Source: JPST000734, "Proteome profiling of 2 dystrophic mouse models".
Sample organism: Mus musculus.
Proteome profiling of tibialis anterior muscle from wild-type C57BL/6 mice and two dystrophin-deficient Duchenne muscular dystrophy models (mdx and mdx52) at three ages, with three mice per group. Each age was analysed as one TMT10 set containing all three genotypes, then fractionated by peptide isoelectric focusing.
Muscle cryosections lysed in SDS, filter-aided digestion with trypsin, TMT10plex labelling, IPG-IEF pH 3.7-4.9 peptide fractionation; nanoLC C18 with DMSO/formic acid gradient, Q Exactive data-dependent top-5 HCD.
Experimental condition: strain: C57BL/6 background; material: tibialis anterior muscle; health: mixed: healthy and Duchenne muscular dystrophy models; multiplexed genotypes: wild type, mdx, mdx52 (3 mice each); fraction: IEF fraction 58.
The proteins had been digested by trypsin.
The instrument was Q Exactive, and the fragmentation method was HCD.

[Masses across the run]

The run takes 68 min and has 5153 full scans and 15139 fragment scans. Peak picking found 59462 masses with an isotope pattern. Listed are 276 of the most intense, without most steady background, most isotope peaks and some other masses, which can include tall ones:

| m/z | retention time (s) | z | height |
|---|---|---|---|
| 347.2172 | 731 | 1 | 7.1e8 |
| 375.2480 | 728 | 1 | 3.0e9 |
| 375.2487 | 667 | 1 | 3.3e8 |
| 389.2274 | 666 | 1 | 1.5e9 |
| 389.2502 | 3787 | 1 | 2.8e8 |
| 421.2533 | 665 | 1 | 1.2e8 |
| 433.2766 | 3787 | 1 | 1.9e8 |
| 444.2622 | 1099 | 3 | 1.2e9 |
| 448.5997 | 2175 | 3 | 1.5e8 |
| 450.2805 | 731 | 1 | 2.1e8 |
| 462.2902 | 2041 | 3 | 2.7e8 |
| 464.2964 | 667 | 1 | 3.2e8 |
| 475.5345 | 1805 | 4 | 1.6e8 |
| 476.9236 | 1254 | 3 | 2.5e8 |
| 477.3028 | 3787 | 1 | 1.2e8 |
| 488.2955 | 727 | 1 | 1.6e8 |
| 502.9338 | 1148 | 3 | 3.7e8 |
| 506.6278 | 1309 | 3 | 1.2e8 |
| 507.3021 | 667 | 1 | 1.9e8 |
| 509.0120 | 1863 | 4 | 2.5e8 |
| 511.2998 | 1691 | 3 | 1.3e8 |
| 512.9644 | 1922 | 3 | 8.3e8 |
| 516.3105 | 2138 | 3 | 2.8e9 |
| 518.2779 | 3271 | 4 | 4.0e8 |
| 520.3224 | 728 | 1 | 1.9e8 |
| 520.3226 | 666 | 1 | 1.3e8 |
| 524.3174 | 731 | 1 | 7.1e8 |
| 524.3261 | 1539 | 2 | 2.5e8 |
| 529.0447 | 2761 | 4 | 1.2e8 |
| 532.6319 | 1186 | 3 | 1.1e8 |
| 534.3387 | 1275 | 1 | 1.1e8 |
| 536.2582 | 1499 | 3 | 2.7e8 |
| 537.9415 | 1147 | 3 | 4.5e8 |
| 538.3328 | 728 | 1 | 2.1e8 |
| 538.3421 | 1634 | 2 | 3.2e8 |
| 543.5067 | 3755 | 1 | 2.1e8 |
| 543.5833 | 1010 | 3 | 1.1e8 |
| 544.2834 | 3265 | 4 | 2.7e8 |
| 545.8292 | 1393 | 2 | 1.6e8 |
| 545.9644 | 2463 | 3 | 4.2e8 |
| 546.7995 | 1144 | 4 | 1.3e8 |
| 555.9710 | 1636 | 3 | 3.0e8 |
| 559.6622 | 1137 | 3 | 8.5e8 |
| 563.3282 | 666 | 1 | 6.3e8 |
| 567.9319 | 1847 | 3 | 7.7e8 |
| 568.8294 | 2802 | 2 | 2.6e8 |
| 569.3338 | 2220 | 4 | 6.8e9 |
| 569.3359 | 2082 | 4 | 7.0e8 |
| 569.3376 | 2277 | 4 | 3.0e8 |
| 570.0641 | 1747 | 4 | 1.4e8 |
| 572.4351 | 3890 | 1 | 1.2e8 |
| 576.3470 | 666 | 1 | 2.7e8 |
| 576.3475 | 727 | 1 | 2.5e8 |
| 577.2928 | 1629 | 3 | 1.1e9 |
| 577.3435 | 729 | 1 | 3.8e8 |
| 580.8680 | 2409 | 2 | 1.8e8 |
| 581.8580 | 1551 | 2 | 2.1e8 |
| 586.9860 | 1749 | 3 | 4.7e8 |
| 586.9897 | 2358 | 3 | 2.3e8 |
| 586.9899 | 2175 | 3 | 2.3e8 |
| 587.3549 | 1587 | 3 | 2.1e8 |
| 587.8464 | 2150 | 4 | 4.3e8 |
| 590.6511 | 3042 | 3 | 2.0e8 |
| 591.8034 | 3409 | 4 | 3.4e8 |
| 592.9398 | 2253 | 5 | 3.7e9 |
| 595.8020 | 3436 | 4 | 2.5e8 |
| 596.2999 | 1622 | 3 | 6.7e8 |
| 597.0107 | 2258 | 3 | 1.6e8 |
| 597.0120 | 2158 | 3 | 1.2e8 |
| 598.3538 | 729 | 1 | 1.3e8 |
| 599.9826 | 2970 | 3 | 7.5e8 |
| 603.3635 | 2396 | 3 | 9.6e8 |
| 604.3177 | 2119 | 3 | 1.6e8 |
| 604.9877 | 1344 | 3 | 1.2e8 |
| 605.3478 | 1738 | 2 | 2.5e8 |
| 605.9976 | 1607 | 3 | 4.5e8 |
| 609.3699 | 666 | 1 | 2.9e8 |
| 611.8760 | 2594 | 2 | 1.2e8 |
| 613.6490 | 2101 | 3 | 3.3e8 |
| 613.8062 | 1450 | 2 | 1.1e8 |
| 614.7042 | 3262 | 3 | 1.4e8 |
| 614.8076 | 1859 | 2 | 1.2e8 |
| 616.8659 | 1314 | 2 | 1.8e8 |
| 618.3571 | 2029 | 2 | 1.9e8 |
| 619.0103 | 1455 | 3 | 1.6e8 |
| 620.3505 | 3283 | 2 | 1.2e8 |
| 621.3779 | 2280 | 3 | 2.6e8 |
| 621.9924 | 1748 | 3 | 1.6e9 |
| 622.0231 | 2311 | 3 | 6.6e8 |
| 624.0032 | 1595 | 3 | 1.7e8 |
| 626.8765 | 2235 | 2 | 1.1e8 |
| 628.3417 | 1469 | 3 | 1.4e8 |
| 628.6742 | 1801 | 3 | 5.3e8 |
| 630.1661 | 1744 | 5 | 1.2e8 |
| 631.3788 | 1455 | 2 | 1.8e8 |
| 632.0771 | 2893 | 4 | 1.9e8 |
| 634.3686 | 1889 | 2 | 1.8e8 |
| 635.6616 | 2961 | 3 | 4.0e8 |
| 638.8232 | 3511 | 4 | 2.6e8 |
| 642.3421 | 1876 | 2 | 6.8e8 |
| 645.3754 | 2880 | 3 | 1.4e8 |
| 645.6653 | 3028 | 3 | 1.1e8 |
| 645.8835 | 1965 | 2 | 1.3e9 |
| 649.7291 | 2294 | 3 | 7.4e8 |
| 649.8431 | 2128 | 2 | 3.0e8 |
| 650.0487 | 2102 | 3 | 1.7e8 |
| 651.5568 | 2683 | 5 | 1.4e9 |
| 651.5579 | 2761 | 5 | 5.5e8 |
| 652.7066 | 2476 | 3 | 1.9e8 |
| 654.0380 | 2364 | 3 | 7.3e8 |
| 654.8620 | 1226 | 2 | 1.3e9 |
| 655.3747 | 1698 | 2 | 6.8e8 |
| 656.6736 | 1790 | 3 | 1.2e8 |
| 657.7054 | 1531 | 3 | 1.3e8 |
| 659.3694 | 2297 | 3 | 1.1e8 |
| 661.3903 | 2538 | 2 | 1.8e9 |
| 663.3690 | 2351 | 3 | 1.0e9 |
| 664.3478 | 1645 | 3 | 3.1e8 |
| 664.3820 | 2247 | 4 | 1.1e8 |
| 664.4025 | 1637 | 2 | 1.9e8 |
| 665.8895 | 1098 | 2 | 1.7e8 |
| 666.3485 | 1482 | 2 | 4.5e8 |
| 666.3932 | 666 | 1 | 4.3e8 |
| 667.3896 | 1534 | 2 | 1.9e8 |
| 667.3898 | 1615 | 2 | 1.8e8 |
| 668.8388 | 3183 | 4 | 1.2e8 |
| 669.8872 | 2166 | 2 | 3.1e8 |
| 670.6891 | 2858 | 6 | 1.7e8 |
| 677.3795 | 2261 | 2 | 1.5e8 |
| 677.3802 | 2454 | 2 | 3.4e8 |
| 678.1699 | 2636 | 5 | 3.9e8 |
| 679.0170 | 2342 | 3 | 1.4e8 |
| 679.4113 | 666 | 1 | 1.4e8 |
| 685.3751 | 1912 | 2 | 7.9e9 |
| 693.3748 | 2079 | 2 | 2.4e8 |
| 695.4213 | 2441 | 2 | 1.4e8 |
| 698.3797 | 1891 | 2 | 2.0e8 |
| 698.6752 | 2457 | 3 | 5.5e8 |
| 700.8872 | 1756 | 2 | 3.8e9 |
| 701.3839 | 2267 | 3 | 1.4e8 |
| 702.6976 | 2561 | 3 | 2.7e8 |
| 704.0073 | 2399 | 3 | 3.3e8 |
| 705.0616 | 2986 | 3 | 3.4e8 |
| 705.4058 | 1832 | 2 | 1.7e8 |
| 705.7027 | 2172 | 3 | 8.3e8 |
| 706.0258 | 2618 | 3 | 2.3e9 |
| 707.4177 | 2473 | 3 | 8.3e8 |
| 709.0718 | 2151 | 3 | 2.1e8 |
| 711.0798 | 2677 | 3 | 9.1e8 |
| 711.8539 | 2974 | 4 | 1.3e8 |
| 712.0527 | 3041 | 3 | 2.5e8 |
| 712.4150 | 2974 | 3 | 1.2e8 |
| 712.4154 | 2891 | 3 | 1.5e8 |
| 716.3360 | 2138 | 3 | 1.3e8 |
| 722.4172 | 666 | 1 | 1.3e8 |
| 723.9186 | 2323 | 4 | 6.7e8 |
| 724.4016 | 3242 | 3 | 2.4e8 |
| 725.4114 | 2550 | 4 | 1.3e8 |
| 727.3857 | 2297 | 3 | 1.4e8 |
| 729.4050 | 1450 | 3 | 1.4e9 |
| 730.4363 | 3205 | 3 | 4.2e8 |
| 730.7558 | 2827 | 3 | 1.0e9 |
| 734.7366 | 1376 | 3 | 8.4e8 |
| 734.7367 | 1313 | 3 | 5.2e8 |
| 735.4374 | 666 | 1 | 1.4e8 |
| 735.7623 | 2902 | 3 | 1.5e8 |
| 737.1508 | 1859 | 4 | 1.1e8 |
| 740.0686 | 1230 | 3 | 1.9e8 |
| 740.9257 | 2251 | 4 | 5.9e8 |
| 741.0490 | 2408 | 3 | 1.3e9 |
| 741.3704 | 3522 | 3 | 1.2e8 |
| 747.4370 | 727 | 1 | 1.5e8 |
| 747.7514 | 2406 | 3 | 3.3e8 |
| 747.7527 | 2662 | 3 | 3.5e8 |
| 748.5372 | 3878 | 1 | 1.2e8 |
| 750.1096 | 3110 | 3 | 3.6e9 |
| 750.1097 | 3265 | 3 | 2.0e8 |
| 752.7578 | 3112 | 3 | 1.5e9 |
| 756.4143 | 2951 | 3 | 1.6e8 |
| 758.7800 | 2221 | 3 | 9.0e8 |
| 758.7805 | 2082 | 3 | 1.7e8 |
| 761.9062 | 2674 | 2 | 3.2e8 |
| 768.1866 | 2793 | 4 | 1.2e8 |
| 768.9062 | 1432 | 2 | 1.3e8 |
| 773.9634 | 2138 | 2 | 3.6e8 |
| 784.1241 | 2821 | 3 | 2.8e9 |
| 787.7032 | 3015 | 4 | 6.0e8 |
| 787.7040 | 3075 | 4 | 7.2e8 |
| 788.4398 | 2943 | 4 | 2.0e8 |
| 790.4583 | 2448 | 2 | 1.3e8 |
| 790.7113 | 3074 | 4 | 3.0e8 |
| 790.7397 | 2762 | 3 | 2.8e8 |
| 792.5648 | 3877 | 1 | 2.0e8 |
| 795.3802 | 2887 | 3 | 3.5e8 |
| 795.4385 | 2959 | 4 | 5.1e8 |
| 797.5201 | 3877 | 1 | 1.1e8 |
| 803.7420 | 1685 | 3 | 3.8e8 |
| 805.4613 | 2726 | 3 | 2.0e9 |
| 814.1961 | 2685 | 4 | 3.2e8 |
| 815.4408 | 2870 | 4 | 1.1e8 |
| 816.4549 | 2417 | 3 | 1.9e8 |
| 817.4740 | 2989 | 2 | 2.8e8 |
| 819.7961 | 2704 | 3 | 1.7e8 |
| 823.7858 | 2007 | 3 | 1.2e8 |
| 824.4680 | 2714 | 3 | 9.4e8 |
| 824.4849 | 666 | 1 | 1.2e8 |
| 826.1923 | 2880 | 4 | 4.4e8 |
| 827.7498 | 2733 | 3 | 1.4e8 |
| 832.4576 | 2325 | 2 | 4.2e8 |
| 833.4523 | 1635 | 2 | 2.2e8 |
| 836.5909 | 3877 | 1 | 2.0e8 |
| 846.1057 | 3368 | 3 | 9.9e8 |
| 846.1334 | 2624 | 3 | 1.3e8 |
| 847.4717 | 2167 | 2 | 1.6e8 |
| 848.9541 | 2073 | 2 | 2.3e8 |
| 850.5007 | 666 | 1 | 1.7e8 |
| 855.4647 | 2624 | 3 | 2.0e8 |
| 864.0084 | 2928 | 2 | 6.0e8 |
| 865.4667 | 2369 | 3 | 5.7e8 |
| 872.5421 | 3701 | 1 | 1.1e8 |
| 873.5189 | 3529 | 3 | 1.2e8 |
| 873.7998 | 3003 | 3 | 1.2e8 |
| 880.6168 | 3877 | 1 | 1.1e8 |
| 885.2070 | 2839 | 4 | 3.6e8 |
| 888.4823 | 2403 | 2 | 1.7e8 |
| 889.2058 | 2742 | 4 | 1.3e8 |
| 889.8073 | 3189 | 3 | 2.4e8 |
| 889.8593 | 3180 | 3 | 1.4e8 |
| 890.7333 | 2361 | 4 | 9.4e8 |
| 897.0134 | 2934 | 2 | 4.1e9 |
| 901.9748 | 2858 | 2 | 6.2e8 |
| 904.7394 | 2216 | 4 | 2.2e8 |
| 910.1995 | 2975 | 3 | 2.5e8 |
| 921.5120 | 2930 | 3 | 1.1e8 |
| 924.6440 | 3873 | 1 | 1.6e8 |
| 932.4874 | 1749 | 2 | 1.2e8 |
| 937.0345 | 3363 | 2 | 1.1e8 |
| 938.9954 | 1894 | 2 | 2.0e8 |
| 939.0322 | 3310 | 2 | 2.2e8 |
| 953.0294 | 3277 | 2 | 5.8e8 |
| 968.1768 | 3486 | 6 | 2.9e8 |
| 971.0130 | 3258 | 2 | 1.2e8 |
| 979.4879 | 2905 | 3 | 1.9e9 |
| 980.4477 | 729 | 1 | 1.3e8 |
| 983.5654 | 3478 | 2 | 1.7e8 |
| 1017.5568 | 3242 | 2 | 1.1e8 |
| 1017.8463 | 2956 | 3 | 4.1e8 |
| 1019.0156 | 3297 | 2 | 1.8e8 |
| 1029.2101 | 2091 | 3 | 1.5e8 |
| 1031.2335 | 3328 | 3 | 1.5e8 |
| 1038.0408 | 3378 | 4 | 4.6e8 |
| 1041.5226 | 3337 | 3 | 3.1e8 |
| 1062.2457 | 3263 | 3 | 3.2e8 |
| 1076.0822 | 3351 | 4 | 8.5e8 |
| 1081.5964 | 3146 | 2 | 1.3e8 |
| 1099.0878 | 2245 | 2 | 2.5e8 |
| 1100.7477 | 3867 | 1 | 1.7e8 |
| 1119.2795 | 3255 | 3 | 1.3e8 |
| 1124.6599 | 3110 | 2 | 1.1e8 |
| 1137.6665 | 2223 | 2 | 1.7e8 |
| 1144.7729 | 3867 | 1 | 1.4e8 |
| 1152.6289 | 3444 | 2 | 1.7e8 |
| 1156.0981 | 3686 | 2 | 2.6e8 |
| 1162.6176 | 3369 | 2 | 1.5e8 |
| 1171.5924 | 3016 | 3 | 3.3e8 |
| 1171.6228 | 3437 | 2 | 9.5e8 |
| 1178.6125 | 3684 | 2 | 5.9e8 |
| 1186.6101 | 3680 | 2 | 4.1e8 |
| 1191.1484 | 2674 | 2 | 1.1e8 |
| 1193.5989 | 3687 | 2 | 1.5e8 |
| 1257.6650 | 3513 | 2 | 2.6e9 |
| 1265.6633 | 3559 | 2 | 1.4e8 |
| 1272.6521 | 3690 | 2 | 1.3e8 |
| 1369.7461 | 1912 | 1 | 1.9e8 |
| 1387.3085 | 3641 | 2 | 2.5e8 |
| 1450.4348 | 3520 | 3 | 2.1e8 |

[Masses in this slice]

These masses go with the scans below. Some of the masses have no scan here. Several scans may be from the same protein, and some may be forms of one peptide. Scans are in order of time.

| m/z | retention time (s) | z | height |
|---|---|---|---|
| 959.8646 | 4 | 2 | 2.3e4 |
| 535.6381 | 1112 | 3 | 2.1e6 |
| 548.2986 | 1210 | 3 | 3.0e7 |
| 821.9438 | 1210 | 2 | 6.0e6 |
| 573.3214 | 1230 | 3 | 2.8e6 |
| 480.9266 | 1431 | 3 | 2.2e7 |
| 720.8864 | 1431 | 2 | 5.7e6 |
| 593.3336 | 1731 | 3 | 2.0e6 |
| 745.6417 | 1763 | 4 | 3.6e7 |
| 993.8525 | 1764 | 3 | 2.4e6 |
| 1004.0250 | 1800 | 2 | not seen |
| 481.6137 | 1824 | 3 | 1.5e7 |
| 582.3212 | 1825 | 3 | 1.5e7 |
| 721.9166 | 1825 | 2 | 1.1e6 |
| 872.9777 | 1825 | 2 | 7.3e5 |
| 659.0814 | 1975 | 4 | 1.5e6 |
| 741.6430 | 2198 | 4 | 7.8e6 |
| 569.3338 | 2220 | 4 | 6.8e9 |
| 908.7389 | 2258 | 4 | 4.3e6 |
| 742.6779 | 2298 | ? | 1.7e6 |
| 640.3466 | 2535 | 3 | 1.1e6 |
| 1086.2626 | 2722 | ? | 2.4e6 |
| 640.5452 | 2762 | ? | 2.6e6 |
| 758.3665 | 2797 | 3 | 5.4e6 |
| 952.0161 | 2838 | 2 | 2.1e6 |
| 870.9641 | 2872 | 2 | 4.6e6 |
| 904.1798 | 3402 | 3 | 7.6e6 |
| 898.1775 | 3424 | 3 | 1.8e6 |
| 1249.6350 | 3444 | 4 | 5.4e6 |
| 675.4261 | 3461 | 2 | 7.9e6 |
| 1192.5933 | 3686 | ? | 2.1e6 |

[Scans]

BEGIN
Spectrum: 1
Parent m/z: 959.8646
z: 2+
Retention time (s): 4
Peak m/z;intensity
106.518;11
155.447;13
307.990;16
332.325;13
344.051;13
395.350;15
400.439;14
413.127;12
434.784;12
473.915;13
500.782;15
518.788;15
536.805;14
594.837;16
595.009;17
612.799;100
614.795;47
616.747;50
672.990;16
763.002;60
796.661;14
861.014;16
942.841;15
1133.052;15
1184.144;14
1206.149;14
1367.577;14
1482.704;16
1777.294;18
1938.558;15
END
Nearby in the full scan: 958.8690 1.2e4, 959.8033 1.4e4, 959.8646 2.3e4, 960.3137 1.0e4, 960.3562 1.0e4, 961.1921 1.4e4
Peak annotations: -
Possible peptides: unassigned

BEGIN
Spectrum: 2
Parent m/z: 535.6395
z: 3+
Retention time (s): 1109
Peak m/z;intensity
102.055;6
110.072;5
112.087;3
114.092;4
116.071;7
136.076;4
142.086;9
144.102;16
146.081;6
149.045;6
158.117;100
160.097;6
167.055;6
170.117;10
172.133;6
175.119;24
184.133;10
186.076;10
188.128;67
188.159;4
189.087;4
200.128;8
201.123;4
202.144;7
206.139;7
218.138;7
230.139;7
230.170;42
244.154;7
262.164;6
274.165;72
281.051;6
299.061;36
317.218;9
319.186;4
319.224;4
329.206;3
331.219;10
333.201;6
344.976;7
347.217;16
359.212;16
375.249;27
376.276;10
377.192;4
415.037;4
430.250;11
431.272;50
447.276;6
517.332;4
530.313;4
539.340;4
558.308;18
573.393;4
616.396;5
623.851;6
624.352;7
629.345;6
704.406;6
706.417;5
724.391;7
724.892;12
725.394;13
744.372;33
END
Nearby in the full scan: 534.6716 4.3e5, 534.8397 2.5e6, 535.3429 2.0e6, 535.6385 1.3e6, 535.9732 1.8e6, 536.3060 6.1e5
Peak annotations:
y1 175.119
y3^2 317.218
y5^2 431.272
y9^2 623.851
b1 359.212
b2 430.250
b3 558.308
b4 629.345
b5 744.372
y3-17 616.396
a1 331.219
a3 530.313
E immonium 102.055
R-17 immonium 112.087
intact tag 230.170
y9^2+i 624.352
Possible peptides:
* [+229.1629]-EAQADVETK[+229.1629]R, probability 99%
Protein: 1-phosphatidylinositol 4,5-bisphosphate phosphodiesterase beta-3 (Plcb3, P51432)

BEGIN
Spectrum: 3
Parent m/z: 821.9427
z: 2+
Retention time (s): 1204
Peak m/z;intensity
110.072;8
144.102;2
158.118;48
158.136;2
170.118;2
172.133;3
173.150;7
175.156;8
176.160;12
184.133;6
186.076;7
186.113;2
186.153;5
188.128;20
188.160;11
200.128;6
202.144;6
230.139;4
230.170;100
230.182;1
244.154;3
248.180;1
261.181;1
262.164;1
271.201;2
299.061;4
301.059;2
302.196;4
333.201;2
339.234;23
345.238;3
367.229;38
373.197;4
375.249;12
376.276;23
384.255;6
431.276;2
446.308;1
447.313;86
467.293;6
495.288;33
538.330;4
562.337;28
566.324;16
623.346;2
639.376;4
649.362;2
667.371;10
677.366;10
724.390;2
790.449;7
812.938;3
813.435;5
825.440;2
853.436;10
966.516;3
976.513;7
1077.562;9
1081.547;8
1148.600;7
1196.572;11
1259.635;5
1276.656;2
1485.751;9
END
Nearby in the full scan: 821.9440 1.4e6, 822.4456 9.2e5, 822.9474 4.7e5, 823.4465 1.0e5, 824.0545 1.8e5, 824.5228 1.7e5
Peak annotations:
y1 376.276
y2 447.313
y3 562.337
y4 677.366
y5 790.449
y7 976.513
y8 1077.562
y9 1148.600
y10 1276.656
b1 367.229
b2 495.288
b3 566.324
b4 667.371
b5 724.390
b6 853.436
b7 966.516
b8 1081.547
b9 1196.572
y10-17 1259.635
b4-18 649.362
a1 339.234
a2 467.293
a3 538.330
a4 639.376
a6 825.440
precursor-18^2 812.938
precursor-17^2 813.435
H immonium 110.072
intact tag 230.170
Possible peptides:
* [+229.1629]-HQATGELDDAK[+229.1629], probability 99%
Protein: von Willebrand factor A domain-containing protein 8 (Vwa8, Q8CC88)

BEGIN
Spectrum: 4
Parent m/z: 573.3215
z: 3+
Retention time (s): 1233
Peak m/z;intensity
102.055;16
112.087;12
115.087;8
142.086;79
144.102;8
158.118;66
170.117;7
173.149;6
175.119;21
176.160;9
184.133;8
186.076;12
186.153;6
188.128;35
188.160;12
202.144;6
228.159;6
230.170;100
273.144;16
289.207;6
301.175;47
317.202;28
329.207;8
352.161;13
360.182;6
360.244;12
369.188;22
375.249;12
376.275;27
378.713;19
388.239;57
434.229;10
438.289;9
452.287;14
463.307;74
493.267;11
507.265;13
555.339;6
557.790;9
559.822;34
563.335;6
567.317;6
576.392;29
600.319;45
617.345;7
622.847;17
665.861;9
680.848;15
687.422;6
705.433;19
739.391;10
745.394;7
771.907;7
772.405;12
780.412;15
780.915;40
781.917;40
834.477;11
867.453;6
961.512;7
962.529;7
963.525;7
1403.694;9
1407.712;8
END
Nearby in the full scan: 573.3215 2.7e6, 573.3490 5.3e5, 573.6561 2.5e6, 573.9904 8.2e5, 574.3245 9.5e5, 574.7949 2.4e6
Peak annotations:
y1 376.275
y2 463.307
y3 576.392
y4 705.433
y5 834.477
y6 962.529
y7^2 559.822
y9^2 665.861
b1 317.202
b2 388.239
b4 600.319
b5^2 378.713
b7^2 507.265
y4-18 687.422
b5-17 739.391
b6-17 867.453
b6-17^2 434.229
a1 289.207
a2 360.244
precursor-18^3 567.317
internal PDR 369.188
E immonium 102.055
R-17 immonium 112.087
intact tag 230.170
y6+i 963.525
Possible peptides:
* [+229.1629]-SAPDRQEEISK[+229.1629], probability 99%
Protein: Protein argonaute-2 (Ago2, Q8CJG0)

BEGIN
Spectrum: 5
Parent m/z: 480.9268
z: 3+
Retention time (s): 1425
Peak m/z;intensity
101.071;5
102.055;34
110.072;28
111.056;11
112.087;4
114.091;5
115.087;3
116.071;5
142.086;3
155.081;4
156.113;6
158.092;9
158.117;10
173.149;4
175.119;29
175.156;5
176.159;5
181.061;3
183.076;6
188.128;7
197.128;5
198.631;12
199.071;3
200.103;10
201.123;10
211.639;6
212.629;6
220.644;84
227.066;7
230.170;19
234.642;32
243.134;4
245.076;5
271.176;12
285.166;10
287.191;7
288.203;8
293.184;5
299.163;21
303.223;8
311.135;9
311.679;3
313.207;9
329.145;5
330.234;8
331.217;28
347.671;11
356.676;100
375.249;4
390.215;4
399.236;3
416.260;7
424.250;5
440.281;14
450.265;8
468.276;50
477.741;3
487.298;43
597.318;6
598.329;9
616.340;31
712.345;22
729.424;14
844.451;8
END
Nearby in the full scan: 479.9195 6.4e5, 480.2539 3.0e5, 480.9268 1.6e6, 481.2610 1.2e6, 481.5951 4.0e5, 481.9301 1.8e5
Peak annotations:
y1 175.119
y2 288.203
y3 416.260
y4 487.298
y5 616.340
y6 729.424
y7 844.451
b1 331.217
b2 468.276
b2^2 234.642
b3 597.318
b3^2 299.163
b4 712.345
b4^2 356.676
b6^2 477.741
y1-17 158.092
y2-17 271.176
y3-17 399.236
y5-18 598.329
b2-18 450.265
b4-18^2 347.671
a1 303.223
a2 440.281
internal AQ 200.103
internal ED-18 227.066
internal IE 243.134
internal ED 245.076
internal EAQ-18 311.135
internal EAQ 329.145
Q immonium 101.071
E immonium 102.055
H immonium 110.072
R-17 immonium 112.087
intact tag 230.170
Possible peptides:
* [+229.1629]-THEDIEAQIR, probability 99%
Protein: Splicing factor 3B subunit 1 (Sf3b1, Q99NB9)

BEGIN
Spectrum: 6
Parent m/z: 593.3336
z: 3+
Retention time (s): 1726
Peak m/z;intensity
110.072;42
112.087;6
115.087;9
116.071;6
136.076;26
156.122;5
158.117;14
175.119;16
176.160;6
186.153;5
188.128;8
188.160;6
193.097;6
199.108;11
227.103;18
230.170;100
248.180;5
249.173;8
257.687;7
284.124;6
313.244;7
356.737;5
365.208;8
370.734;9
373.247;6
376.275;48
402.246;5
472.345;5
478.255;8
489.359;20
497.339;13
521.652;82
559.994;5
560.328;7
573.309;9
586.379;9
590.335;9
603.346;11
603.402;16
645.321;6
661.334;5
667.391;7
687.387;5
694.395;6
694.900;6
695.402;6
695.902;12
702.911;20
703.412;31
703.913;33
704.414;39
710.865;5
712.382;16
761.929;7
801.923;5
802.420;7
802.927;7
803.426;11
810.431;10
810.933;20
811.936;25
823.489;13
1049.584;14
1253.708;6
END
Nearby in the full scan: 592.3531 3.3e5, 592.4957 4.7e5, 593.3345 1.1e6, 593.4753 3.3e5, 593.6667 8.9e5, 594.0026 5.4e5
Peak annotations:
y1 376.275
y2 489.359
y3 603.402
y5 823.489
y7 1049.584
y8^2 603.346
b2 573.309
b3^2 365.208
b5^2 478.255
b8^2 645.321
y3-17 586.379
b3-17 712.382
internal PEG 284.124
R-17 immonium 112.087
Y immonium 136.076
intact tag 230.170
Possible peptides:
* [+229.1629]-DK[+100.0160]RPEGYNLK[+229.1629], probability 85%
Protein: Serine/threonine-protein phosphatase 2A 55 kDa regulatory subunit B alpha isoform (Ppp2r2a, Q6P1F6) (or a close relative)

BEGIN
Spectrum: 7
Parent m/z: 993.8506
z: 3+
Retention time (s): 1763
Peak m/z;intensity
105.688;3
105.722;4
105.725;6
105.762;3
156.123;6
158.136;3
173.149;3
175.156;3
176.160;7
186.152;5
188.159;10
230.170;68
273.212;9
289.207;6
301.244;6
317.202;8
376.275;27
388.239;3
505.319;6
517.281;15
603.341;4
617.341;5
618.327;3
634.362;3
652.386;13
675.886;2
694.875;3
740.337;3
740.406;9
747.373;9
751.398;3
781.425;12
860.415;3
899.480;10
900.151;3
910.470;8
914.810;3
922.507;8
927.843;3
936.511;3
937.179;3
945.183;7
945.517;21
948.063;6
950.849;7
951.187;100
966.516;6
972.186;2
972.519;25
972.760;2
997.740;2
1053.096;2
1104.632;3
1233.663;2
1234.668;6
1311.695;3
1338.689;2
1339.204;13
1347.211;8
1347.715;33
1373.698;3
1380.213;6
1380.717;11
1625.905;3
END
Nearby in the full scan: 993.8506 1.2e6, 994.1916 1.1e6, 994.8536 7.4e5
Peak annotations:
y1 376.275
y2 505.319
y3 652.386
y4 781.425
y5 910.470
y6^2 634.362
b1 317.202
b2 388.239
b3 517.281
b4 618.327
b5 747.373
b6 1104.632
b7 1233.663
b7^2 617.341
b8 1380.717
a1 289.207
precursor-64^3 972.519
intact tag 230.170
Possible peptides:
* [+229.1629]-SAETEK[+229.1629]EM[+15.9949]ANM[+15.9949]K[+229.1629]EEFEK[+229.1629], probability 99%
Protein: Myosin-1 (Myh1, Q5SX40)

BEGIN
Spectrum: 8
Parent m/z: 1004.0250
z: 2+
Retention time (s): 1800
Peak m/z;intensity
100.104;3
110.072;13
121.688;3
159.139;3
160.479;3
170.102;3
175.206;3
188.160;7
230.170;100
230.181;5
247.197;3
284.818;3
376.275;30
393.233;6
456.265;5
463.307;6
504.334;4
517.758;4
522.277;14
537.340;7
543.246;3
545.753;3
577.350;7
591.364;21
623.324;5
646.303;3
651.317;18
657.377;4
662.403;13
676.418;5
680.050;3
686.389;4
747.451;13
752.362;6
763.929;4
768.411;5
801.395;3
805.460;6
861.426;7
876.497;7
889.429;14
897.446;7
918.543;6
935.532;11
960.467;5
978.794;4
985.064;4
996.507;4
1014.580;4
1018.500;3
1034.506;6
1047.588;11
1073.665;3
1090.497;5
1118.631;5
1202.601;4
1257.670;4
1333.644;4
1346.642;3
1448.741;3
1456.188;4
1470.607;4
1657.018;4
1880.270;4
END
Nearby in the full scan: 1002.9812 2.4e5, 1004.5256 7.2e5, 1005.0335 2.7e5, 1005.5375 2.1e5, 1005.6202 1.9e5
Peak annotations:
y1 376.275
y2 504.334
y3 591.364
y4 662.403
y5 805.460
y6 918.543
y7 1047.588
y8 1118.631
b1 393.233
b2 522.277
b3 651.317
b4 752.362
b5 889.429
b6 960.467
a3 623.324
a5 861.426
H immonium 110.072
intact tag 230.170
Possible peptides:
* [+229.1629]-YEETHAELE[+14.0157]ASQK[+229.1629], probability 90%
Protein: Myosin-1 (Myh1, Q5SX40) (or a close relative)

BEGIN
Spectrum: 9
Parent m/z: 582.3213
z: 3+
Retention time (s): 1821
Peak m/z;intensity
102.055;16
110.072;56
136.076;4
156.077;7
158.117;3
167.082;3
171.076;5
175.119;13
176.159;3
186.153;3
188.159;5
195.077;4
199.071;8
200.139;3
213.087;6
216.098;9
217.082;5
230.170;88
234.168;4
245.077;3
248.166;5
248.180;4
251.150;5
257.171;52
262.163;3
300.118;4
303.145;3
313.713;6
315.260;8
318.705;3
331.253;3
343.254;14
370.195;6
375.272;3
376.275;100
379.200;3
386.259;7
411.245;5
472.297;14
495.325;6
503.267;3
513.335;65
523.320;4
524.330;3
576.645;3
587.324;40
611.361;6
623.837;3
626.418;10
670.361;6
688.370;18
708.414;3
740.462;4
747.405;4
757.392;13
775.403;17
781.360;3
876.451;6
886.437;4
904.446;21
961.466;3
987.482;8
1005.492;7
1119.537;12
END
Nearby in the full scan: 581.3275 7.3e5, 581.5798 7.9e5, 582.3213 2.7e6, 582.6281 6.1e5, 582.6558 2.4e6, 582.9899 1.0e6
Peak annotations:
y1 376.275
y2 513.335
y2^2 257.171
y3 626.418
y3^2 313.713
y4 740.462
b1 343.254
b2 472.297
b3 587.324
b4 688.370
b5 775.403
b6 904.446
b7 1005.492
b8 1119.537
y2-18 495.325
b4-18 670.361
b5-18 757.392
b6-18 886.437
b7-18 987.482
a1 315.260
a5 747.405
a6 876.451
precursor-17^3 576.645
internal DT-18 199.071
internal TN 216.098
internal DT 217.082
internal ED 245.077
internal LH 251.150
E immonium 102.055
H immonium 110.072
intact tag 230.170
Possible peptides:
* [+229.1629]-LEDTSETNLHK[+229.1629], probability 99%
Protein: Ubiquinol-cytochrome c reductase complex assembly factor 5 (Uqcc5, Q8C1Q6)

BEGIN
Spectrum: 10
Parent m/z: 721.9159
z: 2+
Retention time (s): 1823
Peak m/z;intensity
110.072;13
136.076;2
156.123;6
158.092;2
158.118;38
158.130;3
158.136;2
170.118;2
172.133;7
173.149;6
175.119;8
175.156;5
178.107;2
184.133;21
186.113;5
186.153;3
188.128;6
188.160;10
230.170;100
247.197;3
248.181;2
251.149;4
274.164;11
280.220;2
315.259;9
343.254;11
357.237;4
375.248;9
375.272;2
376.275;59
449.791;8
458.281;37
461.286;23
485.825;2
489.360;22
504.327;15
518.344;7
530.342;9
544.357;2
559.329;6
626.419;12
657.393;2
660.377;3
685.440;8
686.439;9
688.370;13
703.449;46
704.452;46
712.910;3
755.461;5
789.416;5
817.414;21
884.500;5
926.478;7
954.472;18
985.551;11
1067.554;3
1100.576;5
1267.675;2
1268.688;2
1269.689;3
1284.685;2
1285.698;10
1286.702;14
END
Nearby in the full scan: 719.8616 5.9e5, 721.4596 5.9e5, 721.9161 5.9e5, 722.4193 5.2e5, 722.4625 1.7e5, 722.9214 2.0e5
Peak annotations:
y1 376.275
y2 489.360
y3 626.419
y4 755.461
y5 884.500
y6 985.551
y7 1100.576
b1 343.254
b2 458.281
b3 559.329
b4 688.370
b5 817.414
b6 954.472
b7 1067.554
a1 315.259
a4 660.377
a5 789.416
a6 926.478
precursor-18^2 712.910
H immonium 110.072
intact tag 230.170
Possible peptides:
* [+229.1629]-LDTEEHLK[+229.1629], probability 99%
Protein: Polyribonucleotide nucleotidyltransferase 1, mitochondrial (Pnpt1, Q8K1R3)

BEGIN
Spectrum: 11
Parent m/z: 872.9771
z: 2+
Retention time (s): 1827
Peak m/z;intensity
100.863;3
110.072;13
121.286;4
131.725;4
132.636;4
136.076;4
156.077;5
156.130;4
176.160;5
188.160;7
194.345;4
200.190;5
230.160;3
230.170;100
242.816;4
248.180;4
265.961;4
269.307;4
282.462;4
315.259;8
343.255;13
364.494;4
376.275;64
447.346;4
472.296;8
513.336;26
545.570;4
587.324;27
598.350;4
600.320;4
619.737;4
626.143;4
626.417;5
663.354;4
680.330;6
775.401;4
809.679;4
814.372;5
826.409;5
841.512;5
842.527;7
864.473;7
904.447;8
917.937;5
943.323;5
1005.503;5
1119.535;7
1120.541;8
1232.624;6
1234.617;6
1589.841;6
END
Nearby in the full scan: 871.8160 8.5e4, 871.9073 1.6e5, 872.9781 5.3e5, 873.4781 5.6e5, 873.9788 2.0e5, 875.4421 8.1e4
The same neutral mass as scan 9, in a different charge state and at about the same time. Recurring here: that scan's b3, b5, b6, b7, b8, y1, y2 and y3.
Peak annotations:
y1 376.275
y2 513.336
y3 626.417
y5 841.512
b1 343.255
b2 472.296
b3 587.324
b5 775.401
b6 904.447
b7 1005.503
b8 1119.535
b9 1232.624
a1 315.259
precursor-17^2 864.473
H immonium 110.072
intact tag 230.170
b8+i 1120.541
Possible peptides:
* [+229.1629]-LEDTSETNLHK[+229.1629], probability 99%
Protein: Ubiquinol-cytochrome c reductase complex assembly factor 5 (Uqcc5, Q8C1Q6)

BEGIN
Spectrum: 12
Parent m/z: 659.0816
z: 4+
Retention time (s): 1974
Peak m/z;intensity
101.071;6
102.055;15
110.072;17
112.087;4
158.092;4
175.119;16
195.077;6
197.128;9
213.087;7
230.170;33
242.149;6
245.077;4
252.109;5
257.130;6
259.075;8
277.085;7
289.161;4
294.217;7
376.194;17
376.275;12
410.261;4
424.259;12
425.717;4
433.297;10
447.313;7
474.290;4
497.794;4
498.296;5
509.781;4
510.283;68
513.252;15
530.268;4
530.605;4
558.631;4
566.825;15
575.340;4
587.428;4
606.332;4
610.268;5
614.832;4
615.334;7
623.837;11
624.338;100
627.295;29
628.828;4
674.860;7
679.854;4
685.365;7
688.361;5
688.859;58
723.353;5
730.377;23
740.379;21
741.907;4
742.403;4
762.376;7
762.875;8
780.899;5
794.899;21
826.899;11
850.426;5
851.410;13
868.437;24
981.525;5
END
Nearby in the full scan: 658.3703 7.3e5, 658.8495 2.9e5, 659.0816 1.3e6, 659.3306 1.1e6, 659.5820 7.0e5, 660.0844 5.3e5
Peak annotations:
y1 175.119
y2 289.161
y3 376.194
y4 513.252
y4^2 257.130
y5 627.295
y6 740.379
y7 868.437
y8 981.525
b1 587.428
b1^2 294.217
b3^2 424.259
b5^2 510.283
b6^2 566.825
b7^2 624.338
b8^2 688.859
b9^2 762.376
b10^2 826.899
y1-17 158.092
y5-17 610.268
y6-17 723.353
y7-18 850.426
y7-17 851.410
y7-18^2 425.717
b7-18^2 615.334
b8-18^2 679.854
internal IQ 242.149
internal N[+0.9840]E 245.077
internal NH 252.109
internal EM[+15.9949]-18 259.075
internal EM[+15.9949] 277.085
Q immonium 101.071
E immonium 102.055
H immonium 110.072
R-17 immonium 112.087
intact tag 230.170
b9^2+i 762.875
Possible peptides:
* [+229.1629]-K[+229.1629]MEGDLN[+0.9840]EM[+15.9949]EIQLNHSNR, probability 98%
Protein: Myosin-1 (Myh1, Q5SX40) (or a close relative)

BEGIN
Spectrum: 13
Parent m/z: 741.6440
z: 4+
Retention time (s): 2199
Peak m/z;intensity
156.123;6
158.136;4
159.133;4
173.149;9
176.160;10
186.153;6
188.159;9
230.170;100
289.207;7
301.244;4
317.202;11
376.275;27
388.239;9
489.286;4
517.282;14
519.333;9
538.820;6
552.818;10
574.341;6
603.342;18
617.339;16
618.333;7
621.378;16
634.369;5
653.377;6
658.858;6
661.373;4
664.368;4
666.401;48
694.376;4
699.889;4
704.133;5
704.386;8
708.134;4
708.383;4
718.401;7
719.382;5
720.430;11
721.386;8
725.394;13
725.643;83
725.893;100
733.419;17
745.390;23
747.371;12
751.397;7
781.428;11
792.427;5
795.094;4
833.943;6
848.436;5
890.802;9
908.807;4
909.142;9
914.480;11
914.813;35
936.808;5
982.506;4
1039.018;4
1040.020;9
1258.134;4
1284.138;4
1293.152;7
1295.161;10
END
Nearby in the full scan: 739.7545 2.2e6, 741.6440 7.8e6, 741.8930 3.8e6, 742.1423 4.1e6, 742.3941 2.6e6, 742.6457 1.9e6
Compared with scan 7, this peptide measures about 15.98 Da lighter. Recurring here: scan 7's b2, b3, b4, b5, b7^2, y1, y4 and y6^2.
Peak annotations:
y1 376.275
y4 781.428
y6^2 634.369
y7^2 699.889
y9^2 792.427
b1 317.202
b2 388.239
b3 517.282
b4 618.333
b5 747.371
b6^2 552.818
b7^2 617.339
a1 289.207
a3 489.286
precursor-64^4 725.643
intact tag 230.170
precursor-64^4+i 725.893
Possible peptides:
* [+229.1629]-SAETEK[+229.1629]EM[+15.9949]ANMK[+229.1629]EEFEK[+229.1629], probability 95%
Protein: Myosin-1 (Myh1, Q5SX40)

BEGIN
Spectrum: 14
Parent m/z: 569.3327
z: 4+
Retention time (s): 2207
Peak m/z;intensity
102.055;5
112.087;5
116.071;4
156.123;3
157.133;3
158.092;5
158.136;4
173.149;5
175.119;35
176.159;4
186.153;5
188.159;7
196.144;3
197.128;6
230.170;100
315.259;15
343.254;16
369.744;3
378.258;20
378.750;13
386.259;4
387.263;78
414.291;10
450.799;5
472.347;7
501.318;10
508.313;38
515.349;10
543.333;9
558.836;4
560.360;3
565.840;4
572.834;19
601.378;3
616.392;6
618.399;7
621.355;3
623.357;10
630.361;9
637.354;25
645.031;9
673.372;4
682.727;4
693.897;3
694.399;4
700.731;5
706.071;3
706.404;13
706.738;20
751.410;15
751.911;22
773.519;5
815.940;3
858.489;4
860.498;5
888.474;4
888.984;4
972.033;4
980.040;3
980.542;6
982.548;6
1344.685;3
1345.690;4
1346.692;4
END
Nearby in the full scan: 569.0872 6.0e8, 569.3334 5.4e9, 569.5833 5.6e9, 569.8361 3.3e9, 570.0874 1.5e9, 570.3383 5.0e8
Peak annotations:
y1 175.119
y4 773.519
y4^2 387.263
y6^2 501.318
y7^2 565.840
y8^2 630.361
b1 343.254
b2 414.291
b3 543.333
b4^2 450.799
b5^2 508.313
b6^2 572.834
b7^2 637.354
b8^2 693.897
b9^2 751.410
y1-17 158.092
y4-17^2 378.750
y8-18^2 621.355
a1 315.259
internal AEK[+229.1629]D 673.372
E immonium 102.055
R-17 immonium 112.087
intact tag 230.170
b8^2+i 694.399
b9^2+i 751.911
Possible peptides:
* [+229.1629]-IAEK[+229.1629]DEEIDQLK[+229.1629]R, probability 90%
Protein: Myosin-4 (Myh4, Q5SX39) (or a close relative)

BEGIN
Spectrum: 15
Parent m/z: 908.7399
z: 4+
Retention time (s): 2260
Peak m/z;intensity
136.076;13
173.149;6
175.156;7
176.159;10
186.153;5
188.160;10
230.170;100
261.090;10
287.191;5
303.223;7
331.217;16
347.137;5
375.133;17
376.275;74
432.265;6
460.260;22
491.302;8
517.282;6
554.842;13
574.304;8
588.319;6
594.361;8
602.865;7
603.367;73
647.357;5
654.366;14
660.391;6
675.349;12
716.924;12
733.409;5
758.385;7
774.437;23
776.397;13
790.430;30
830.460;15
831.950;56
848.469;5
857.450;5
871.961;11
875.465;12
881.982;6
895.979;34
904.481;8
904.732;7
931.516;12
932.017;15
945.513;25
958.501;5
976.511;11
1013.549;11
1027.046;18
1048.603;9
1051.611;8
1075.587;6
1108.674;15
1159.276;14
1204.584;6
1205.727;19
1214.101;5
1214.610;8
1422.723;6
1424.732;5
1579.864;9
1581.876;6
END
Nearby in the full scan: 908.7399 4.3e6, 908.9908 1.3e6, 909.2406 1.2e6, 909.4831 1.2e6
Peak annotations:
y1 376.275
y2 491.302
y3 654.366
y5 1108.674
y5^2 554.842
y6 1205.727
y6^2 603.367
y7^2 660.391
y9 1579.864
y9^2 790.430
y10^2 871.961
b1 331.217
b2 460.260
b3 517.282
b4 574.304
b5 675.349
b6 776.397
b7 875.465
b8 976.511
b9 1075.587
b10^2 716.924
b11^2 774.437
b12^2 831.950
b13^2 895.979
b14^2 945.513
b15^2 1027.046
b18^2 1214.101
y6-18^2 594.361
b6-18 758.385
b7-18 857.450
b8-18 958.501
a1 303.223
a2 432.265
a5 647.357
precursor-17^4 904.481
internal PM[+31.9898] 261.090
internal PM[+31.9898]N 375.133
internal K[+229.1629]DD 588.319
internal PK[+229.1629]YD 733.409
internal PPK[+229.1629]YD 830.460
Y immonium 136.076
intact tag 230.170
precursor-17^4+i 904.732
b18^2+i 1214.610
Possible peptides:
* [+229.1629]-TEGGTTVTVK[+229.1629]DDQVYPM[+31.9898]NPPK[+229.1629]YDK[+229.1629], probability 85%
Protein: Myosin-1 (Myh1, Q5SX40)

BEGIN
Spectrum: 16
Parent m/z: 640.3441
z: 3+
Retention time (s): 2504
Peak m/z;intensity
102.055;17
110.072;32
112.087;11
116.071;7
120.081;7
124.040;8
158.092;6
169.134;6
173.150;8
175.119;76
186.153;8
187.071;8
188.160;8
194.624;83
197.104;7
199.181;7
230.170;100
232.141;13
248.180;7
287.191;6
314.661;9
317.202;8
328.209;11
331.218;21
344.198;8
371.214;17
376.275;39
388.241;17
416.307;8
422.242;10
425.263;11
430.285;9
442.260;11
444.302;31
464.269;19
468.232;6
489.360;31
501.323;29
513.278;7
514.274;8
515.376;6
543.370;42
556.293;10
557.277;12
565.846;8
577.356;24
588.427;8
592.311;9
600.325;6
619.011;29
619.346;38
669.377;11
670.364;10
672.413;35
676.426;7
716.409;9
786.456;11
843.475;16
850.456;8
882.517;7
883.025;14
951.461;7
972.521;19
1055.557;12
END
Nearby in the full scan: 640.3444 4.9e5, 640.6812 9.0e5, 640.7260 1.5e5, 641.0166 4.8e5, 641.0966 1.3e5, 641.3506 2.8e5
Peak annotations:
y1 175.119
y3 388.241
y3^2 194.624
y6^2 344.198
b1 331.218
b2 444.302
b3 543.370
b4 672.413
b5 786.456
b6 843.475
b7 972.521
y1-17 158.092
y3-17 371.214
y5-18 556.293
y5-17 557.277
y6-18 669.377
y6-17 670.364
b8-64 1055.557
a2 416.307
a3 515.376
precursor-64^3 619.011
internal GE 187.071
E immonium 102.055
R-17 immonium 112.087
intact tag 230.170
precursor-64^3+i 619.346
Possible peptides:
* [+229.1629]-TLVENGEM[+15.9949]ILADGRR, probability 98%
Protein: von Willebrand factor A domain-containing protein 8 (Vwa8, Q8CC88)

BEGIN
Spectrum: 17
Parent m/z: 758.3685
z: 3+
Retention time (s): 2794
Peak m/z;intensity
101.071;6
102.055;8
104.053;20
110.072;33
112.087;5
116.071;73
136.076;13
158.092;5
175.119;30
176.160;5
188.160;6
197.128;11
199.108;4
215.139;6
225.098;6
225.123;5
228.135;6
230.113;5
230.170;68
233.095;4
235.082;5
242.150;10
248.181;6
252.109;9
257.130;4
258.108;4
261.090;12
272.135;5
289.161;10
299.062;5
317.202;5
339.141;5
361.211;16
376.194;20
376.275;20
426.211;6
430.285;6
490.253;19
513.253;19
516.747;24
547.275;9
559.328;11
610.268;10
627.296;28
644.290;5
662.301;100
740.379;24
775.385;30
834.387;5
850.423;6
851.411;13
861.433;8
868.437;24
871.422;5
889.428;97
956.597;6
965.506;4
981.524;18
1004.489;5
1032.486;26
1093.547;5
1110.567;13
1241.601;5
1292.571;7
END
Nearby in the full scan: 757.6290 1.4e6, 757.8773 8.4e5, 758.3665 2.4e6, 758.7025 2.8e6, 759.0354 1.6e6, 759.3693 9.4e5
Against scan 12, the neutral mass is about 360.21 Da lighter. Recurring here: that scan's y2, y3, y4, y4^2, y5, y6, y7 and y8.
Peak annotations:
y1 175.119
y2 289.161
y3 376.194
y4 513.253
y4^2 257.130
y5 627.296
y6 740.379
y7 868.437
y8 981.524
y9 1110.567
y10 1241.601
b1 361.211
b2 490.253
b3 547.275
b4 662.301
b5 775.385
b6 889.428
b7 1032.486
b9 1292.571
y1-17 158.092
y2-17 272.135
y5-17 610.268
y7-18 850.423
y7-17 851.411
y7-17^2 426.211
y9-17 1093.547
b4-18 644.290
b6-18 871.422
a6 861.433
a7 1004.489
internal HS 225.098
internal LN 228.135
internal NE[+14.0157]-28 230.113
internal ME-28 233.095
internal IQ 242.150
internal NH 252.109
internal NE[+14.0157] 258.108
internal ME 261.090
internal NHS 339.141
Q immonium 101.071
E immonium 102.055
M immonium 104.053
H immonium 110.072
R-17 immonium 112.087
intact tag 230.170
Possible peptides:
* [+229.1629]-MEGDLNE[+14.0157]MEIQLNHSNR, probability 90%
Protein: Myosin-1 (Myh1, Q5SX40) (or a close relative)

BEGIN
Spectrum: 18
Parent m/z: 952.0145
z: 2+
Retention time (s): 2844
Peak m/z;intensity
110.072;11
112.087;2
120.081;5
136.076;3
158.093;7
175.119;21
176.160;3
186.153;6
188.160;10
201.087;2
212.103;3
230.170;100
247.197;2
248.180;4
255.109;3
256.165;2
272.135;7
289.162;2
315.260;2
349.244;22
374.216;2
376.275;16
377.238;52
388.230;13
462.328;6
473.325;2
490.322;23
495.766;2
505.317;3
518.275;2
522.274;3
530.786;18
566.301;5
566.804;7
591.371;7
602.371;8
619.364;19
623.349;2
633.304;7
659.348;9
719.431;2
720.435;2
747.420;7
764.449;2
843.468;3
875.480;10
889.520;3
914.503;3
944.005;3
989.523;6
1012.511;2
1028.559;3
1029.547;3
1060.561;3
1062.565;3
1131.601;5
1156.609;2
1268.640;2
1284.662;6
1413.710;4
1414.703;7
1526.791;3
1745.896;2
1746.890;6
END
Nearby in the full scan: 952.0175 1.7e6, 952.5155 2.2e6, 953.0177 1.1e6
Peak annotations:
y1 175.119
y2 289.162
y3 388.230
y6 659.348
y8 843.468
y9 914.503
y11 1156.609
y12 1284.662
y13 1413.710
y14 1526.791
b1 377.238
b2 490.322
b3 619.364
b4 747.420
b5 875.480
b6 989.523
b7 1060.561
b8 1131.601
y1-17 158.093
y2-17 272.135
a1 349.244
a2 462.328
a3 591.371
a4 719.431
internal AE 201.087
internal AAL 256.165
R-17 immonium 112.087
F immonium 120.081
intact tag 230.170
y13+i 1414.703
Possible peptides:
* [+229.1629]-FLEQQNAALAAEVNR, probability 99%
Protein: Desmin (Des, P31001)

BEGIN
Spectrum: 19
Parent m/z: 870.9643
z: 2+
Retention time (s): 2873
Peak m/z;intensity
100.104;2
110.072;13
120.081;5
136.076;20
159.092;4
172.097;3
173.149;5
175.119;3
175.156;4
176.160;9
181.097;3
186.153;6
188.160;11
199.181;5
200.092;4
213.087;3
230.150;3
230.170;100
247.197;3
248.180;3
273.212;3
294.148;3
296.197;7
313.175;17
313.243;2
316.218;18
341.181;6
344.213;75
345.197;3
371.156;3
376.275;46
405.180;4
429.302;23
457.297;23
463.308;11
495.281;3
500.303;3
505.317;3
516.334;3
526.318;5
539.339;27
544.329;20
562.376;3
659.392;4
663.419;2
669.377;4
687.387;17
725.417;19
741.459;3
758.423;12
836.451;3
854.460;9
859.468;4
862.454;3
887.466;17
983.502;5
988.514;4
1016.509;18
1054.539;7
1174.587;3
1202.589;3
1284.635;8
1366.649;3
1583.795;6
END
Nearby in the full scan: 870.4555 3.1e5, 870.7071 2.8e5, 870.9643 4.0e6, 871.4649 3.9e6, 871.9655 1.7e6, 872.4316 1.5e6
Peak annotations:
y1 376.275
y2 539.339
y3 725.417
y4 854.460
y5 983.502
y6 1054.539
y8 1284.635
b1 344.213
b2 457.297
b3 544.329
b4 687.387
b5 758.423
b6 887.466
b7 1016.509
b8 1202.589
y4-18 836.451
b3-18 526.318
b4-18 669.377
a1 316.218
a2 429.302
a3 516.334
a4 659.392
a6 859.468
a7 988.514
a8 1174.587
precursor-17^2 862.454
Y immonium 136.076
W immonium 159.092
intact tag 230.170
Possible peptides:
* [+229.1629]-NISE[+14.0157]AEEWYK[+229.1629], probability 90%
Protein: Desmin (Des, P31001)

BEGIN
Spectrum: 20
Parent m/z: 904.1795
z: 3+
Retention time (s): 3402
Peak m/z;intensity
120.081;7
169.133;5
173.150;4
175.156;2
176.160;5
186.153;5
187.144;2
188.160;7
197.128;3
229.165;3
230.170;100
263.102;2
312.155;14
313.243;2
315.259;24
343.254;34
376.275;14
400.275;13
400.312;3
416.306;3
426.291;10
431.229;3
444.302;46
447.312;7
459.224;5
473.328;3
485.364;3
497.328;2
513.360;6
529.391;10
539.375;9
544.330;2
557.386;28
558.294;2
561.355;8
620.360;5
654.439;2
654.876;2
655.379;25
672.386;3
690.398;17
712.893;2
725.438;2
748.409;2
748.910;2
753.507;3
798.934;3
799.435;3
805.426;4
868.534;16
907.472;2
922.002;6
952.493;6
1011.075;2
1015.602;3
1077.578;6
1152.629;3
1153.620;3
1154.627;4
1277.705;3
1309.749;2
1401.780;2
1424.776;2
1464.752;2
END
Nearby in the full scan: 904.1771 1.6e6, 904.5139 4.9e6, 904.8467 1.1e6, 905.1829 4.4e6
Peak annotations:
y1 376.275
y2 447.312
y3 561.355
y4 690.398
y5 805.426
y6 952.493
y7 1309.749
y7^2 655.379
y8 1424.776
y8^2 712.893
y9^2 748.409
y10^2 798.934
y12^2 922.002
y15^2 1077.578
b1 343.254
b2 444.302
b3 557.386
b4 654.439
b5 753.507
b6 868.534
b7 1015.602
b11 1401.780
b14^2 1011.075
y3-17 544.330
y4-18 672.386
b2-18 426.291
b3-18 539.375
a1 315.259
a2 416.306
a3 529.391
internal PV-28 169.133
internal PV 197.128
internal DF 263.102
internal PVD 312.155
internal PVDF 459.224
internal PVDFV 558.294
internal DK[+229.1629]F 620.360
F immonium 120.081
intact tag 230.170
y9^2+i 748.910
y10^2+i 799.435
Possible peptides:
* [+229.1629]-ITLPVDFVTADK[+229.1629]FDENAK[+229.1629], probability 99%
Protein: Phosphoglycerate kinase 1 (Pgk1, P09411)

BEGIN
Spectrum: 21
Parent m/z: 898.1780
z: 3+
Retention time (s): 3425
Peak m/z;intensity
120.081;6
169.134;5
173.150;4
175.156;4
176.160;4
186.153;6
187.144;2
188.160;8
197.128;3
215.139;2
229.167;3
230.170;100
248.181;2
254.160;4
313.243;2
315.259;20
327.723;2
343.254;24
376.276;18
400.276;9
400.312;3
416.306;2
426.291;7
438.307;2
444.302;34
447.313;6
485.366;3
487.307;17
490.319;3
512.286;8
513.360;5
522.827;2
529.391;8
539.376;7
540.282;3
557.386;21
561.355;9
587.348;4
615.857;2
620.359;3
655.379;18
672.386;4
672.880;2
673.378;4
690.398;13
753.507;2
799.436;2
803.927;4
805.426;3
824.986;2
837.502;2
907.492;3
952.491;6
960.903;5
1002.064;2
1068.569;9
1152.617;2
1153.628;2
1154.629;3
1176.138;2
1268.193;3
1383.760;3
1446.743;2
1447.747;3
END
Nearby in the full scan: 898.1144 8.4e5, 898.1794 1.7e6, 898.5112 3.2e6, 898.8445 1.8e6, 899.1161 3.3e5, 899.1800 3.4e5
Peak annotations:
y1 376.276
y2 447.313
y3 561.355
y4 690.398
y5 805.426
y6 952.491
y7^2 655.379
y15^2 1068.569
b1 343.254
b2 444.302
b3 557.386
b5 753.507
b11 1383.760
b14^2 1002.064
y4-18 672.386
y4-17 673.378
b2-18 426.291
b3-18 539.376
a1 315.259
a2 416.306
a3 529.391
internal PV-28 169.134
internal TL-28 187.144
internal PV 197.128
internal TL 215.139
internal K[+229.1629]FD 620.359
F immonium 120.081
intact tag 230.170
Possible peptides:
* [+229.1629]-ITLPVDFVTAD[-18.0106]K[+229.1629]FDENAK[+229.1629], probability 40%
* [+229.1629]-ITLPVD[-18.0106]FVTADK[+229.1629]FDENAK[+229.1629], probability 40%
* [+229.1629]-ITLPVDFVT[-18.0106]ADK[+229.1629]FDENAK[+229.1629], probability 5%
The fragments leave the site open.
Protein: Phosphoglycerate kinase 1 (Pgk1, P09411)

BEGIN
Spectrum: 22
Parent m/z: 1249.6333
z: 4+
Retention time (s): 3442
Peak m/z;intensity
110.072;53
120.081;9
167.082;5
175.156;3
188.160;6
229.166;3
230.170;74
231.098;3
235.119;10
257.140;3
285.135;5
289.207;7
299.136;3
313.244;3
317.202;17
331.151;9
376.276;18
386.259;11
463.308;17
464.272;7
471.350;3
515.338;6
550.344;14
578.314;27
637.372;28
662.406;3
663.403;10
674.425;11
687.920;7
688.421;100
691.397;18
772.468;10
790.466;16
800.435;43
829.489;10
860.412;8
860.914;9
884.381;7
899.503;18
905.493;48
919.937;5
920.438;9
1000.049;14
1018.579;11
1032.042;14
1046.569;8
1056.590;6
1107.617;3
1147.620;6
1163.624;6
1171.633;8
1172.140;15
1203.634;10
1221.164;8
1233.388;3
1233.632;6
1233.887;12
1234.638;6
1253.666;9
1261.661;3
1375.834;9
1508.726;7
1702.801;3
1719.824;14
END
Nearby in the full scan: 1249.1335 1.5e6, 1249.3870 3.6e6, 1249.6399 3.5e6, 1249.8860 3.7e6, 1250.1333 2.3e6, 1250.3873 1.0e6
Peak annotations:
y1 376.276
y2 463.308
y3 550.344
y4 637.372
y5 800.435
y6 899.503
y7 1046.569
y8 1147.620
y9 1261.661
y11 1508.726
y13 1719.824
y13^2 860.412
b1 317.202
b2 464.272
b3 578.314
b4 691.397
b5 790.466
b6 905.493
b7 1018.579
b8 1375.834
b8^2 688.421
b10^2 772.468
b11^2 829.489
b14^2 1032.042
b17^2 1203.634
y13-17 1702.801
y14-18^2 919.937
y14-17^2 920.438
a1 289.207
a4 663.403
internal TE 231.098
internal HP 235.119
internal FH-28 257.140
internal FH 285.135
internal PNS 299.136
internal IK[+229.1629] 471.350
H immonium 110.072
F immonium 120.081
intact tag 230.170
y13^2+i 860.914
Possible peptides:
* [+229.1629]-SFNIVDIK[+229.1629]PANM[+15.9949]EELTEVITAAEFHPNSC[+57.0215]NTFVYSSSK[+229.1629] with an M+2 precursor, probability 90%
* [+229.1629]-SFNIVDIK[+229.1629]PANM[+15.9949]EELTEVITAAEFHPN[+0.9840]SC[+57.0215]NTFVYSSSK[+229.1629] with an M+1 precursor, probability 5%
The extra dalton could be deamidation or an isotope peak.
Protein: Serine/threonine-protein phosphatase 2A 55 kDa regulatory subunit B alpha isoform (Ppp2r2a, Q6P1F6)

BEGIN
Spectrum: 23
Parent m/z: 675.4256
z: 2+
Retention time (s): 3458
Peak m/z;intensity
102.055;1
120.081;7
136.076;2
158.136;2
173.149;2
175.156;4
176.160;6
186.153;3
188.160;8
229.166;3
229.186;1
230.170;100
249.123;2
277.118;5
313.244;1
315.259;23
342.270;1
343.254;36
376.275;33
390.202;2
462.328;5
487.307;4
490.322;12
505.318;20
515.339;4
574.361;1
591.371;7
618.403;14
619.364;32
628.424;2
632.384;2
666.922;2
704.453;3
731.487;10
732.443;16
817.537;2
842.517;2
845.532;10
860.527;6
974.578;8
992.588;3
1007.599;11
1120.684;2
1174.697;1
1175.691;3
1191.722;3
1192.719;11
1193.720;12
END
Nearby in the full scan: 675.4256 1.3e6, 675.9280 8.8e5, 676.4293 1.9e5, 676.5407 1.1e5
Peak annotations:
y1 376.275
y2 505.318
y3 618.403
y4 731.487
y5 860.527
y6 1007.599
b1 343.254
b2 490.322
b3 619.364
b4 732.443
b5 845.532
b6 974.578
y2-18 487.307
y5-18 842.517
a1 315.259
a2 462.328
a3 591.371
a4 704.453
a5 817.537
internal FE-28 249.123
internal FE 277.118
internal FEL 390.202
E immonium 102.055
F immonium 120.081
intact tag 230.170
Possible peptides:
* [+229.1629]-LFELLEK[+229.1629], probability 50%
* [+229.1629]-IFEILEK[+229.1629], probability 50%
I/L variants: identical fragment masses.
Protein: SWI/SNF-related matrix-associated actin-dependent regulator of chromatin subfamily A member 5 (Smarca5, Q91ZW3) (or a close relative)

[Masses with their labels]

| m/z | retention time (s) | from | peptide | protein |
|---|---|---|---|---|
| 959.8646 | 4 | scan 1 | unlabelled | - |
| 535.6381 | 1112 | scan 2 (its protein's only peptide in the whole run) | [+229.1629]-EAQADVETK[+229.1629]R | Plcb3 (rests on one peptide) |
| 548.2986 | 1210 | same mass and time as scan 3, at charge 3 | [+229.1629]-HQATGELDDAK[+229.1629] | Vwa8 |
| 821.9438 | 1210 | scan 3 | [+229.1629]-HQATGELDDAK[+229.1629] | Vwa8 |
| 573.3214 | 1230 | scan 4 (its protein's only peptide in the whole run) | [+229.1629]-SAPDRQEEISK[+229.1629] | Ago2 (rests on one peptide) |
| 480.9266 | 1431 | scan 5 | [+229.1629]-THEDIEAQIR | Sf3b1 |
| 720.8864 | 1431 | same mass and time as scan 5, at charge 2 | [+229.1629]-THEDIEAQIR | Sf3b1 |
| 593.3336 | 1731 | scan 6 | [+229.1629]-DK[+100.0160]RPEGYNLK[+229.1629] | Ppp2r2a (or a close relative) |
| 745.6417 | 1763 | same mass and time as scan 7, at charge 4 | [+229.1629]-SAETEK[+229.1629]EM[+15.9949]ANM[+15.9949]K[+229.1629]EEFEK[+229.1629] | Myh1 |
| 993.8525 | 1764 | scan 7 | [+229.1629]-SAETEK[+229.1629]EM[+15.9949]ANM[+15.9949]K[+229.1629]EEFEK[+229.1629] | Myh1 |
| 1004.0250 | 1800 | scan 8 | [+229.1629]-YEETHAELE[+14.0157]ASQK[+229.1629] | Myh1 (or a close relative) |
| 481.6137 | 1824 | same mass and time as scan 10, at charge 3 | [+229.1629]-LDTEEHLK[+229.1629] | Pnpt1 |
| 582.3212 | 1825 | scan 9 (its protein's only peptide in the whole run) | [+229.1629]-LEDTSETNLHK[+229.1629] | Uqcc5 (rests on one peptide) |
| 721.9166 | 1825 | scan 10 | [+229.1629]-LDTEEHLK[+229.1629] | Pnpt1 |
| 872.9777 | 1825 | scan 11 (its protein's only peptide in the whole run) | [+229.1629]-LEDTSETNLHK[+229.1629] | Uqcc5 (rests on one peptide) |
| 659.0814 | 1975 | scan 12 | [+229.1629]-K[+229.1629]MEGDLN[+0.9840]EM[+15.9949]EIQLNHSNR | Myh1 (or a close relative) |
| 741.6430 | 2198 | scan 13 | [+229.1629]-SAETEK[+229.1629]EM[+15.9949]ANMK[+229.1629]EEFEK[+229.1629] | Myh1 |
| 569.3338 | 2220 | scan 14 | [+229.1629]-IAEK[+229.1629]DEEIDQLK[+229.1629]R | Myh4 (or a close relative) |
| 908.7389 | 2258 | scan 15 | [+229.1629]-TEGGTTVTVK[+229.1629]DDQVYPM[+31.9898]NPPK[+229.1629]YDK[+229.1629] | Myh1 |
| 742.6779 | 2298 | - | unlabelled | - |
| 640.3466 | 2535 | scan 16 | [+229.1629]-TLVENGEM[+15.9949]ILADGRR | Vwa8 |
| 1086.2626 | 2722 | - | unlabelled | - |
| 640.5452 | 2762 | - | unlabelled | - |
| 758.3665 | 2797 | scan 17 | [+229.1629]-MEGDLNE[+14.0157]MEIQLNHSNR | Myh1 (or a close relative) |
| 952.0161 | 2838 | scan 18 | [+229.1629]-FLEQQNAALAAEVNR | Des |
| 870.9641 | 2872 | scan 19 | [+229.1629]-NISE[+14.0157]AEEWYK[+229.1629] | Des |
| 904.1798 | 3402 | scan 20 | [+229.1629]-ITLPVDFVTADK[+229.1629]FDENAK[+229.1629] | Pgk1 |
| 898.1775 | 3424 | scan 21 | [+229.1629]-ITLPVDFVTAD[-18.0106]K[+229.1629]FDENAK[+229.1629] (site uncertain) | Pgk1 |
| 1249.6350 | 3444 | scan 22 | [+229.1629]-SFNIVDIK[+229.1629]PANM[+15.9949]EELTEVITAAEFHPNSC[+57.0215]NTFVYSSSK[+229.1629] with an M+2 precursor | Ppp2r2a |
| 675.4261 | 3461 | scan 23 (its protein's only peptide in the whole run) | [+229.1629]-LFELLEK[+229.1629] (I or L uncertain) | Smarca5 (or a close relative) (rests on one peptide) |
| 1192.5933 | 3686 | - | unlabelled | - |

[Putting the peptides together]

- Scans 3 and 16: 2 peptides of von Willebrand factor A domain-containing protein 8 (Vwa8, Q8CC88). These scans cover residues 861-875 and 1673-1683 of its 1905 residues.
- Scans 6 and 22: 2 peptides of Serine/threonine-protein phosphatase 2A 55 kDa regulatory subunit B alpha isoform (Ppp2r2a, Q6P1F6). These scans cover residues 128-137 and 211-248 of its 447 residues. 1 of the peptides could also come from a close relative.
- Scans 7, 8, 12, 13, 15 and 17: 5 peptides of Myosin-1 (Myh1, Q5SX40). These scans cover residues 64-87, 849-865, 1467-1479 and 1624-1641 of its 1942 residues. 3 of the peptides could also come from a close relative.
- Scans 18 and 19: 2 peptides of Desmin (Des, P31001). These scans cover residues 127-141 and 287-296 of its 469 residues.